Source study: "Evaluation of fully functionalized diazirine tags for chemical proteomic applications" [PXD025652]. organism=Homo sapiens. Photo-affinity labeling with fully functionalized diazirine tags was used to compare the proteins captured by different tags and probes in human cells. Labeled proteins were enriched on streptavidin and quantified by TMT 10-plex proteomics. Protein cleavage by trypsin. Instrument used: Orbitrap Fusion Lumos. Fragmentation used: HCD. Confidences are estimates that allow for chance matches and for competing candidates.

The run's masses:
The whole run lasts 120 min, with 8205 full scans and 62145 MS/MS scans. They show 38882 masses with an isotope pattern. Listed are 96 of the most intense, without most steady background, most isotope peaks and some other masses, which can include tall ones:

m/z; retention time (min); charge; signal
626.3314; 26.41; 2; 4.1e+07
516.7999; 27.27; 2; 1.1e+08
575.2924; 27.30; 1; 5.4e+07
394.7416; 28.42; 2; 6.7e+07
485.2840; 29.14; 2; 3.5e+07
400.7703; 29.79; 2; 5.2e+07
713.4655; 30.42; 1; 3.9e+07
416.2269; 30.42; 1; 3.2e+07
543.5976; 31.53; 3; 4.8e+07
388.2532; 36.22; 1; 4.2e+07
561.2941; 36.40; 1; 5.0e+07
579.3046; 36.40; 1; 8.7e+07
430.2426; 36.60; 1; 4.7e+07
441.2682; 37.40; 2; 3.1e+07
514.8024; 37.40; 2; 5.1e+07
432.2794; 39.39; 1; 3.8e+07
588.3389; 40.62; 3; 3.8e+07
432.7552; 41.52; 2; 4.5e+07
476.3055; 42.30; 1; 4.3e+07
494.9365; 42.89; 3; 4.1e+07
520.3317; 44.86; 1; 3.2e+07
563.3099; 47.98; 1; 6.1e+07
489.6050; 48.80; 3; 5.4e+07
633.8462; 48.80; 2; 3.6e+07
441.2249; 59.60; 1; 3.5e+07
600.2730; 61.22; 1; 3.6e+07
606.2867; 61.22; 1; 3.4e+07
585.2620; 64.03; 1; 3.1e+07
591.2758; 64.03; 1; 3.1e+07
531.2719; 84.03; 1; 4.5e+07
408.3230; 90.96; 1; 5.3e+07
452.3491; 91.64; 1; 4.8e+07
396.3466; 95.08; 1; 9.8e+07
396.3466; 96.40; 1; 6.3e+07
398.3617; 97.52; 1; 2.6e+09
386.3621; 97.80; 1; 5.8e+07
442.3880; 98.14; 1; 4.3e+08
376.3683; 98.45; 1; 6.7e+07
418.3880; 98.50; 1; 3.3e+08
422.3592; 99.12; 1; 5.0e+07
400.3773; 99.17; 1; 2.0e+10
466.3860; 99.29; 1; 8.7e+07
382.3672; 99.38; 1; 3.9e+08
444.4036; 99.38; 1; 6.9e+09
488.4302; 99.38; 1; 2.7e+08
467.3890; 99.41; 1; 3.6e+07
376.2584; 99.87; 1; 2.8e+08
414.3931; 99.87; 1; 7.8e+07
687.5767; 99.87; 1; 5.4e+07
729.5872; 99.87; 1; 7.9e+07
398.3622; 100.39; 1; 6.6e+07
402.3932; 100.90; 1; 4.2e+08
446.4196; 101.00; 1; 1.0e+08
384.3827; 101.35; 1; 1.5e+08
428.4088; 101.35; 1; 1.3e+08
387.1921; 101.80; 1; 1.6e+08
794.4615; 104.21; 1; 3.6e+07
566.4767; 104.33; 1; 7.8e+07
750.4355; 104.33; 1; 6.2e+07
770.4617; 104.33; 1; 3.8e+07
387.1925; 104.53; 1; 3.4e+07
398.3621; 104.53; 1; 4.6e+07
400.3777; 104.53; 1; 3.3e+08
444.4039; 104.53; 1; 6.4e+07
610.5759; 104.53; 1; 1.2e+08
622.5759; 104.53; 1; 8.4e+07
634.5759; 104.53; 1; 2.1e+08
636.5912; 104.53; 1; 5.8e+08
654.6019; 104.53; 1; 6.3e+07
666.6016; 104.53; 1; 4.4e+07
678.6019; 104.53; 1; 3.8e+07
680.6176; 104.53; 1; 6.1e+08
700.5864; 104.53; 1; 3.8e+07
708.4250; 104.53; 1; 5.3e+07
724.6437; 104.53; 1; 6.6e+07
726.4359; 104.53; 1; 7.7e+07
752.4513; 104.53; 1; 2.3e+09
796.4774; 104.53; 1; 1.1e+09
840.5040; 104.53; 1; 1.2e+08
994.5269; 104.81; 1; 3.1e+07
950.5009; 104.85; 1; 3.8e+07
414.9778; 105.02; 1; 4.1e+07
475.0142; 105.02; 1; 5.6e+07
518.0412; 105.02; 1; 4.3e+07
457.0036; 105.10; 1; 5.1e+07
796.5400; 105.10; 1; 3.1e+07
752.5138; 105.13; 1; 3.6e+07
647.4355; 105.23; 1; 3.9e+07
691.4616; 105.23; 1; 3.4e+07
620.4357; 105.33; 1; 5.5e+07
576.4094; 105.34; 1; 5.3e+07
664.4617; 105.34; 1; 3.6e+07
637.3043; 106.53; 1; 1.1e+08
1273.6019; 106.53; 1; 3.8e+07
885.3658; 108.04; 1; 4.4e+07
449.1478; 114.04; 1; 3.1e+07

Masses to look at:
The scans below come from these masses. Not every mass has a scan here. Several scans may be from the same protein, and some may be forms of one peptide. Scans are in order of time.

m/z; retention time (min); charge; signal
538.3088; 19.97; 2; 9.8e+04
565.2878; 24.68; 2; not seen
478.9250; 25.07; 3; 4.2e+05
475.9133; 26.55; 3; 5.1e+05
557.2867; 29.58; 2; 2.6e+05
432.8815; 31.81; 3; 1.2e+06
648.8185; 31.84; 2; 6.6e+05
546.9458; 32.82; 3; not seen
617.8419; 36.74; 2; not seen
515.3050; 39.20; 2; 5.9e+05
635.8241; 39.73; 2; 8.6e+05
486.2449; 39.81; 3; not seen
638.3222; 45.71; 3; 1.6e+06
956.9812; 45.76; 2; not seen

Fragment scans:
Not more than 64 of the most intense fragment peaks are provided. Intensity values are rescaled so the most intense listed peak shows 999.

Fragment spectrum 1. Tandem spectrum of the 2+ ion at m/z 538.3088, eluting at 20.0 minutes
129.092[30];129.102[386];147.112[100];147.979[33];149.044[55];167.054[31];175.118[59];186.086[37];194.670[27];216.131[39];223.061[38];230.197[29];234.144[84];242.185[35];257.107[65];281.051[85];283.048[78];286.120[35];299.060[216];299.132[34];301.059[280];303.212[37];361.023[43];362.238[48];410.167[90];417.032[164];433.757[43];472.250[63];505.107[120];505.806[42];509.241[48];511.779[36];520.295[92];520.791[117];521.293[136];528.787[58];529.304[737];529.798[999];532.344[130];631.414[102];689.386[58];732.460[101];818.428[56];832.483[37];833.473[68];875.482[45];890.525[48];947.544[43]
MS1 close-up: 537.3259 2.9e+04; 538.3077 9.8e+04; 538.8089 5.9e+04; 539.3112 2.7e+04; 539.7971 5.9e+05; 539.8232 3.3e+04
Annotation: 129.102 y1-H2O, 147.112 y1, 186.086 b2, 216.131 y2-H2O, 234.144 y2, 242.185 int(LK), 362.238 y3, 529.304 precursor-H2O^2+, 529.798 precursor-NH3^2+, 532.344 y5, 631.414 y6, 732.460 y7, 890.525 y9, 947.544 y10
Candidates:
1. QGSATVGLKSK, probability 0.99
Protein: Proteasome subunit alpha type-1 (PSMA1, P25786)

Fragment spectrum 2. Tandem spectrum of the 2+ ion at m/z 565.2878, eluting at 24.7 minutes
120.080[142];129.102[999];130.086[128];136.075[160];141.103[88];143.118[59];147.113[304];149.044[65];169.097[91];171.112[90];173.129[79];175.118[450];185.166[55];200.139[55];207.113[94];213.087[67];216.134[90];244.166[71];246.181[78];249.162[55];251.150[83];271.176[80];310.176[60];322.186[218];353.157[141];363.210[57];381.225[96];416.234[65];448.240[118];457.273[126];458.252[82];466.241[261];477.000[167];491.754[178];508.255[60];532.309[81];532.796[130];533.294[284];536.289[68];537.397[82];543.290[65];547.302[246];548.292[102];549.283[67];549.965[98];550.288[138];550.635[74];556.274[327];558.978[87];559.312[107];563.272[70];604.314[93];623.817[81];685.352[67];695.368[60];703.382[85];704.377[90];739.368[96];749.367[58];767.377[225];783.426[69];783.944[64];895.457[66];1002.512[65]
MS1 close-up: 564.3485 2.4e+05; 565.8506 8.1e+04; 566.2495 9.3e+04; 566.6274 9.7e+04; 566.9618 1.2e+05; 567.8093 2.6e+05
Annotation: 120.080 imm(F), 129.102 y1-H2O, 130.086 y1-NH3, 136.075 imm(Y), 147.113 y1, 207.113 a2, 246.181 y2, 448.240 y7^2+, 457.273 y4, 491.754 y8^2+, 508.255 b4-H2O, 533.294 precursor-CH4SO^2+, 604.314 y5, 703.382 y6-CH4SO, 767.377 y6
Candidates:
1. FSKYM[Oxidation]PNVK, probability 0.99
Protein: Spliceosome RNA helicase DDX39B (DDX39B, Q13838)

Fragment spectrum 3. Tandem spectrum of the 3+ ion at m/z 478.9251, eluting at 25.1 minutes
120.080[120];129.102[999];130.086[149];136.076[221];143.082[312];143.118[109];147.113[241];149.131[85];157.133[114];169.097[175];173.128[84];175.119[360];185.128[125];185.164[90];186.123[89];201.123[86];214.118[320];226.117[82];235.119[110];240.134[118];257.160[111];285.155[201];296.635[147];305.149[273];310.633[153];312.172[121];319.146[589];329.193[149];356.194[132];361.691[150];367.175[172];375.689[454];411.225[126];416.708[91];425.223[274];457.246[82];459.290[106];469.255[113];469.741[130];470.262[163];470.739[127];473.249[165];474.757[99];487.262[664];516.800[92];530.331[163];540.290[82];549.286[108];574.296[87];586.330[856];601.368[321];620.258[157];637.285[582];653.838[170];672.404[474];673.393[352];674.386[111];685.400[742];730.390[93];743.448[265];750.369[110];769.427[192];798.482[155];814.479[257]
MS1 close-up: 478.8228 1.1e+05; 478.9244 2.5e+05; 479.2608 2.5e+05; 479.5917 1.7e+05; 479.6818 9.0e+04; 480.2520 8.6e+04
Annotation: 175.119 y1, 226.117 b2-NH3, 235.119 int(PH), 285.155 y6-NH3^2+, 310.633 b5-NH3^2+, 319.146 b5^2+, 329.193 y3, 367.175 b6-NH3^2+, 375.689 b6^2+, 416.708 b7-NH3^2+, 425.223 b7^2+, 469.255 y5-H2O, 473.249 precursor-NH3^3+, 474.757 b8^2+, 487.262 y5, 516.800 y10^2+, 586.330 y6, 620.258 b5-NH3, 637.285 b5, 653.838 y12^2+, 685.400 y7, 750.369 b6, 798.482 y8
Candidates:
1. KNC[Carbamidomethyl]PHIVVGTPGR, probability 0.99
Protein: Spliceosome RNA helicase DDX39B (DDX39B, Q13838)
Probable second peptide in the scan: AAAAAAALQAK, 2+, precursor 478.78. Ions: 143.082 b2, 147.113 y1, 214.118 b3, 356.194 b5, 459.290 y4, 530.331 y5, 601.368 y6, 672.404 y7, 814.479 y9

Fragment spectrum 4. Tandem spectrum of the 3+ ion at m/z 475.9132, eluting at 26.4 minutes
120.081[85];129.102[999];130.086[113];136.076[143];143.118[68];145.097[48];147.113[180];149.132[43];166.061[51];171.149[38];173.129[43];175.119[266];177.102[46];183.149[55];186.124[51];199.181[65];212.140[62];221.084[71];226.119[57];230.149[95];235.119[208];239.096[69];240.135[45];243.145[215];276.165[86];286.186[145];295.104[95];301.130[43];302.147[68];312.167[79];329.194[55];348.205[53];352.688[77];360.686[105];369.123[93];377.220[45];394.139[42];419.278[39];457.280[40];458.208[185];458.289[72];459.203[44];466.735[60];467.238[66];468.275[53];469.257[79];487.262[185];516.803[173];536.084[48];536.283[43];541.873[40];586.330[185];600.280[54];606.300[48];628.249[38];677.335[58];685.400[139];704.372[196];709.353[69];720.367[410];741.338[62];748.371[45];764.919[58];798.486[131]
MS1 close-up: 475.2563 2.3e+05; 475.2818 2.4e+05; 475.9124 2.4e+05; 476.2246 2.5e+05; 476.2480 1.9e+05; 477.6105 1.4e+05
Compared with scan 3, the neutral mass is about 9.04 Da lighter. Recurring here: scan 3's y1, y3, y5, y6, y7, y8 and y10^2+. Shifted by that mass: that scan's b5 to 628.249, b6 to 741.338.
Annotation: 175.119 y1, 226.119 b2-NH3, 243.145 b2, 312.167 y3-NH3, 329.194 y3, 348.205 int(PHI), 394.139 b3, 468.275 y9^2+, 469.257 y5-H2O, 487.262 y5, 516.803 y10^2+, 586.330 y6, 628.249 b5, 685.400 y7, 741.338 b6, 798.486 y8
Candidates:
1. KNC[Trioxidation]PHIVVGTPGR, probability 0.90
Protein: Spliceosome RNA helicase DDX39B (DDX39B, Q13838)

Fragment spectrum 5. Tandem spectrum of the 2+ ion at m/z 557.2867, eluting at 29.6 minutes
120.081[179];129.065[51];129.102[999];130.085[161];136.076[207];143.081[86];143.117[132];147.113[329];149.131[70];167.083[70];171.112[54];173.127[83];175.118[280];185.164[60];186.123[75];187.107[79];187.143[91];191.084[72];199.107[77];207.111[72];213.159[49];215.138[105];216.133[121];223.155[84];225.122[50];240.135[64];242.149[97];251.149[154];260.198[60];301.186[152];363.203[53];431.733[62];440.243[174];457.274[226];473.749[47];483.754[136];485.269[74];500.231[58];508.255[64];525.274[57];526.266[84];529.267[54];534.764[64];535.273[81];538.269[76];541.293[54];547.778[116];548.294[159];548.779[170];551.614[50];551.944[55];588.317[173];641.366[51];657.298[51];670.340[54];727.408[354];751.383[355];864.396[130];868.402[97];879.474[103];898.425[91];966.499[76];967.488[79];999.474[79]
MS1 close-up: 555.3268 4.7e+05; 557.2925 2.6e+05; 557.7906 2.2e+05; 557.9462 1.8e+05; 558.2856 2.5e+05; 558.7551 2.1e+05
Compared with scan 2, the neutral mass is about 16.00 Da lighter. Recurring here: scan 2's y1 and y4. Moved by the same mass, divided by the ion's charge: scan 2's y5 to 588.317, y6 to 751.383, y7^2+ to 440.243, y8^2+ to 483.754.
Annotation: 120.081 imm(F), 129.102 y1-H2O, 130.085 y1-NH3, 136.076 imm(Y), 147.113 y1, 207.111 a2, 363.203 b3, 431.733 y7-NH3^2+, 440.243 y7^2+, 457.274 y4, 483.754 y8^2+, 508.255 b4-H2O, 526.266 b4, 548.294 precursor-H2O^2+, 548.779 precursor-NH3^2+, 588.317 y5, 657.298 b5, 751.383 y6, 868.402 b7, 879.474 y7, 966.499 y8, 967.488 b8
Candidates:
1. FSKYMPNVK, probability 0.90
Protein: Spliceosome RNA helicase DDX39B (DDX39B, Q13838)

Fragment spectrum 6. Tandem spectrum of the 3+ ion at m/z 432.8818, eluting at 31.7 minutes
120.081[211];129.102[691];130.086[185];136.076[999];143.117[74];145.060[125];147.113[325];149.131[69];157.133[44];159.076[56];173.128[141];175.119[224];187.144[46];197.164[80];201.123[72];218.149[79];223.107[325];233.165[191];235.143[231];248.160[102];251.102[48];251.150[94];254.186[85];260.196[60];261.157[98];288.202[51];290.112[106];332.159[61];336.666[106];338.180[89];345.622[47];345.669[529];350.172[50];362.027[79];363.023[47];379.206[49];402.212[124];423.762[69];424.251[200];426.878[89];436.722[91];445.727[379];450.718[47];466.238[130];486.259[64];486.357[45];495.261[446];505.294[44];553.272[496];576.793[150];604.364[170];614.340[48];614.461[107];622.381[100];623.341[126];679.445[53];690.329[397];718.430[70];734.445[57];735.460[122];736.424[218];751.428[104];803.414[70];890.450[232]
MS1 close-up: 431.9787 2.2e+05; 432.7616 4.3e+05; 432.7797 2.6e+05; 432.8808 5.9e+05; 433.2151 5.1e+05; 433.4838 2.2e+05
Annotation: 120.081 imm(F), 136.076 imm(Y), 145.060 b2, 173.128 int(SI-CO), 175.119 y1, 201.123 int(SI), 223.107 int(SY-CO), 251.102 int(SY), 251.150 int(IH), 290.112 b3-H2O, 332.159 int(SYV-H2O), 336.666 y6-H2O^2+, 338.180 int(SIH), 345.669 y6^2+, 350.172 int(SYV), 379.206 y3, 402.212 y7^2+, 426.878 precursor-H2O^3+, 436.722 y8-H2O^2+, 445.727 y8^2+, 450.718 b9-H2O^2+, 466.238 y4, 486.259 y9-H2O^2+, 495.261 y9^2+, 553.272 y5, 576.793 y10^2+, 690.329 y6, 803.414 y7, 890.450 y8
Candidates:
1. GSYVSIHSSGFR, probability 0.99
Protein: Spliceosome RNA helicase DDX39B (DDX39B, Q13838) (or a close relative)

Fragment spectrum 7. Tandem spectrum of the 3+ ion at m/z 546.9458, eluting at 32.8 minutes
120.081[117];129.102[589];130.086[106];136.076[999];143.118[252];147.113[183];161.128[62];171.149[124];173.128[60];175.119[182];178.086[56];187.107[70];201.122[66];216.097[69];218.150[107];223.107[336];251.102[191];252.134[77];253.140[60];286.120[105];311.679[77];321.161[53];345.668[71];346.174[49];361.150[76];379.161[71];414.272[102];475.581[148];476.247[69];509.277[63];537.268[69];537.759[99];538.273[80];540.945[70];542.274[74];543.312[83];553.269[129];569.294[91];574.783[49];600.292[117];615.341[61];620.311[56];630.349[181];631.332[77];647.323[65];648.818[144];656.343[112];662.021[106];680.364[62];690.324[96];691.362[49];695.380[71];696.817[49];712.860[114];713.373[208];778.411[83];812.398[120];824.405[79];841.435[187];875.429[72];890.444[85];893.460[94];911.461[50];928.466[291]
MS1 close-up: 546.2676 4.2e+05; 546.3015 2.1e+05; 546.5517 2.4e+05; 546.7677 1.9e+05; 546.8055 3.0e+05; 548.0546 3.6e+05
Compared with scan 6, this peptide measures about 342.19 Da heavier. Recurring here: scan 6's y1, y5, y6, y6^2+ and y8.
Annotation: 120.081 imm(F), 136.076 imm(Y), 175.119 y1, 187.107 a2, 345.668 y6^2+, 379.161 int(SSGF), 475.581 y13^3+, 540.945 precursor-H2O^3+, 553.269 y5, 620.311 y11^2+, 648.818 y12^2+, 690.324 y6, 712.860 y13^2+, 890.444 y8
Candidates:
1. DVKGSYVSIHSSGFR, probability 0.99
Protein: Spliceosome RNA helicase DDX39B (DDX39B, Q13838)

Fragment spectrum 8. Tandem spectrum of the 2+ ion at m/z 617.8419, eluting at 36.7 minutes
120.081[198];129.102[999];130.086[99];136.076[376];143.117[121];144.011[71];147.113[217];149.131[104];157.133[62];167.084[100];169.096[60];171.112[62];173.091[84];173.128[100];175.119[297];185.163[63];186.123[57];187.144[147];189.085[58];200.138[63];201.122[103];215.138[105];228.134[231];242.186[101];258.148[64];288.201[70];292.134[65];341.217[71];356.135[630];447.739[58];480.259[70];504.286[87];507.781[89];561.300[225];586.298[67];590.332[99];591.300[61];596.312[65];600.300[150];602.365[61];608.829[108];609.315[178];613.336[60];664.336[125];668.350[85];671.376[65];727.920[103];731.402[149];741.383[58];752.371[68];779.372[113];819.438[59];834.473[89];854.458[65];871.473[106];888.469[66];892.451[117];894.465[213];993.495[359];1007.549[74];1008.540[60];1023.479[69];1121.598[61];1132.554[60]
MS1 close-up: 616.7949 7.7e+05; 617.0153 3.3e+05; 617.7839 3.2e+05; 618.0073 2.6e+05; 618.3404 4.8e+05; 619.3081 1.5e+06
Annotation: 136.076 imm(Y), 175.119 y1, 200.138 a2, 228.134 b2, 341.217 b3, 447.739 y7^2+, 504.286 b4, 561.300 y9^2+, 602.365 y5, 608.829 precursor-H2O^2+, 731.402 y6, 894.465 y7, 1007.549 y8, 1121.598 y9
Candidates:
1. LNLYELKEGR, probability 0.99
Protein: Proteasome subunit beta type-3 (PSMB3, P49720)

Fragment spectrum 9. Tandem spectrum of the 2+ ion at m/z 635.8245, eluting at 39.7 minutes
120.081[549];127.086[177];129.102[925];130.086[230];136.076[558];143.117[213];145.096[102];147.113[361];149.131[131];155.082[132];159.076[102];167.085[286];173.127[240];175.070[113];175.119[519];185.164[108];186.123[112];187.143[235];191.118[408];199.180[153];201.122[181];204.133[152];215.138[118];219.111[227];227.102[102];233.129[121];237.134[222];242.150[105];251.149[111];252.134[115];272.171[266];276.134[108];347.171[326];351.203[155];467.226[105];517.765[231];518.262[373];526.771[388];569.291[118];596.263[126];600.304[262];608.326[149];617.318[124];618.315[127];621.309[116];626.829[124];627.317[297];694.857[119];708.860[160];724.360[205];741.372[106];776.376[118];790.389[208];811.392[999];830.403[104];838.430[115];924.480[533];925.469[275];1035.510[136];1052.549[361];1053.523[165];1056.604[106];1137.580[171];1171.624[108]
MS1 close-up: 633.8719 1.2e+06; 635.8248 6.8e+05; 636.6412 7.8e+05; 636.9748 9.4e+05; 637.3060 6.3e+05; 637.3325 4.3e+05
Annotation: 120.081 imm(F), 136.076 imm(Y), 173.127 int(IS-CO), 175.119 y1, 191.118 a2, 201.122 int(IS), 219.111 b2, 242.150 int(QI), 276.134 int(FQ), 347.171 b3, 467.226 y3, 517.765 y8-H2O^2+, 518.262 y8-NH3^2+, 526.771 y8^2+, 596.263 y4, 600.304 y9^2+, 626.829 precursor-H2O^2+, 627.317 precursor-NH3^2+, 724.360 y5, 811.392 y6, 924.480 y7, 1035.510 y8-NH3, 1052.549 y8
Candidates:
1. AFQISKEYER, probability 0.99
Protein: Spliceosome RNA helicase DDX39B (DDX39B, Q13838) (or a close relative)

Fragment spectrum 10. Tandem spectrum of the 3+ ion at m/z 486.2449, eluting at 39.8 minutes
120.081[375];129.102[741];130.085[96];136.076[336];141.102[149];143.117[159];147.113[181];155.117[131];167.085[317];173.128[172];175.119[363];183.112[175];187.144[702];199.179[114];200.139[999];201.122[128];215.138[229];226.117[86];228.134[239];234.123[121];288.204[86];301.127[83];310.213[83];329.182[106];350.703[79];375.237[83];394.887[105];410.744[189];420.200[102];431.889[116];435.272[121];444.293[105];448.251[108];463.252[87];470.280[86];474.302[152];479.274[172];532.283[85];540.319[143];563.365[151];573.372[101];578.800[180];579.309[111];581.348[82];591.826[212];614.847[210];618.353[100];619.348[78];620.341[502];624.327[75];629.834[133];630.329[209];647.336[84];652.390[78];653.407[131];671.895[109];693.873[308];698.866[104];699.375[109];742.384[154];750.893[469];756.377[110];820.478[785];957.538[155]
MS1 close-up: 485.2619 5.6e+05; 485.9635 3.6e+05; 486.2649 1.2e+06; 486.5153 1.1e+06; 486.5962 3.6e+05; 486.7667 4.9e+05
Annotation: 120.081 imm(F), 136.076 imm(Y), 175.119 y1, 288.204 y2, 301.127 b2, 431.889 y10^3+, 435.272 y3, 563.365 y4, 578.800 y9^2+, 647.336 y10^2+
Candidates:
1. YHSDDYIKFLR, probability 0.90
Protein: Histone deacetylase 1 (HDAC1, Q13547)
Probable second peptide in the scan: NITLNFGPQHPAAHGVLR, 4+, precursor 486.27. Ions: 228.134 b2, 329.182 b3, 444.293 y4, 581.348 y5, 652.390 y6, 820.478 y8, 957.538 y9

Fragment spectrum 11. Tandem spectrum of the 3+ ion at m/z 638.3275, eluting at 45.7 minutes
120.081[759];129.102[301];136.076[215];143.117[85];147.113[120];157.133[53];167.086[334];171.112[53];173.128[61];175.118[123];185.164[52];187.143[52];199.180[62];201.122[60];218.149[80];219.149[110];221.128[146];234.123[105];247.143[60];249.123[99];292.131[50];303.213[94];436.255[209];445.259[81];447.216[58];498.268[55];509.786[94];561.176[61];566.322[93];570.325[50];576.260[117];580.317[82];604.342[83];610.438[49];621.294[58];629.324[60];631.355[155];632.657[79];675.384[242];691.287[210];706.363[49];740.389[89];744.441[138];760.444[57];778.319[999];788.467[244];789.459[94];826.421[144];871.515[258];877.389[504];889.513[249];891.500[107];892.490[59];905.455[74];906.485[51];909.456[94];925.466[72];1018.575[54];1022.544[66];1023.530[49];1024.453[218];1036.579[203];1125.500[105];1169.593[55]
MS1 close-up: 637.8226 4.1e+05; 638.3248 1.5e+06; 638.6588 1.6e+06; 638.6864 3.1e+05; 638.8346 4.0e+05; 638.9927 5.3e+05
Annotation: 120.081 imm(F), 129.102 y1-H2O, 143.117 int(GL-CO), 147.113 y1, 171.112 int(GL), 201.122 y2-NH3, 218.149 y2, 219.149 int(FV-CO), 221.128 int(TF-CO), 247.143 int(FV), 249.123 int(TF), 436.255 b9-H2O^2+, 445.259 b9^2+, 447.216 y4, 509.786 b10-H2O^2+, 576.260 y5, 604.342 b6, 675.384 b7, 691.287 y6, 778.319 y7, 788.467 b8, 877.389 y8, 889.513 b9, 1018.575 b10-H2O, 1024.453 y9, 1036.579 b10, 1125.500 y10
Candidates:
1. FGTKGLAITFVSDENDAK, probability 0.99
Protein: Spliceosome RNA helicase DDX39B (DDX39B, Q13838) (or a close relative)

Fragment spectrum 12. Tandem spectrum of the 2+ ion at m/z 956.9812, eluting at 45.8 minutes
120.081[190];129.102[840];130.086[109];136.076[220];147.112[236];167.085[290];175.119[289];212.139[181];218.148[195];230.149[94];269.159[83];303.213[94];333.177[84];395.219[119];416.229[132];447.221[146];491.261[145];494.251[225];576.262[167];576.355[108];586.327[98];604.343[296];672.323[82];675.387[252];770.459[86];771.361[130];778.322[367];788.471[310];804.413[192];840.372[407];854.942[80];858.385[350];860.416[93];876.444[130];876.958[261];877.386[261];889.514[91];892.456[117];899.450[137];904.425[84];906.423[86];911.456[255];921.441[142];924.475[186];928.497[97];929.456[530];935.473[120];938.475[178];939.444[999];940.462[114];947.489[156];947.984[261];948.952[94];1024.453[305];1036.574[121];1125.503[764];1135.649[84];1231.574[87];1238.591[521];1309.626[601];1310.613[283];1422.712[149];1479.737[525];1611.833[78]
Same neutral mass as scan 11, at another charge and at about the same time. Shared peaks include that scan's y1, y2, y4, y5, y7, y8, y9 and y10.
Annotation: 120.081 imm(F), 129.102 y1-H2O, 130.086 y1-NH3, 147.112 y1, 212.139 int(TK-H2O), 218.148 y2, 230.149 int(TK), 333.177 y3, 416.229 b4-H2O, 447.221 y4, 491.261 b5, 576.262 y5, 586.327 b6-H2O, 604.343 b6, 675.387 b7, 770.459 b8-H2O, 778.322 y7, 788.471 b8, 804.413 y15^2+, 854.942 y16^2+, 877.386 y8, 889.514 b9, 947.984 precursor-H2O^2+, 1024.453 y9, 1036.574 b10, 1125.503 y10, 1135.649 b11, 1238.591 y11, 1309.626 y12, 1422.712 y13, 1479.737 y14
Candidates:
1. FGTKGLAITFVSDENDAK, probability 0.99
Protein: Spliceosome RNA helicase DDX39B (DDX39B, Q13838) (or a close relative)

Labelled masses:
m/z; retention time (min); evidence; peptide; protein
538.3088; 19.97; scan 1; QGSATVGLKSK; PSMA1
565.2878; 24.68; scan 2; FSKYM[Oxidation]PNVK; DDX39B
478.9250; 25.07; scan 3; KNC[Carbamidomethyl]PHIVVGTPGR; DDX39B
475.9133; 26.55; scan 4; KNC[Trioxidation]PHIVVGTPGR; DDX39B
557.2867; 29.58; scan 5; FSKYMPNVK; DDX39B
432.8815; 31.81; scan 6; GSYVSIHSSGFR; DDX39B (or a close relative)
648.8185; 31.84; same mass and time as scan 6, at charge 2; GSYVSIHSSGFR; DDX39B (or a close relative)
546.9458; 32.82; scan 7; DVKGSYVSIHSSGFR; DDX39B
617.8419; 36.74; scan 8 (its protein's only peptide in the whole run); LNLYELKEGR; PSMB3 (rests on one peptide)
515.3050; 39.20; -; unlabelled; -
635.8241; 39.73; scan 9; AFQISKEYER; DDX39B (or a close relative)
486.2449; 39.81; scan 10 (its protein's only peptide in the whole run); YHSDDYIKFLR; HDAC1 (rests on one peptide)
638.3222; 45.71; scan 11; FGTKGLAITFVSDENDAK; DDX39B (or a close relative)
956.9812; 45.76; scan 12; FGTKGLAITFVSDENDAK; DDX39B (or a close relative)

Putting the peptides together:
- Scans 2, 3, 4, 5, 6, 7, 9, 11 and 12: 6 peptides of Spliceosome RNA helicase DDX39B (DDX39B, Q13838). These scans cover residues 34-48, 126-144, 163-175 and 381-398 of its 428 residues. 3 of the peptides could also come from a close relative.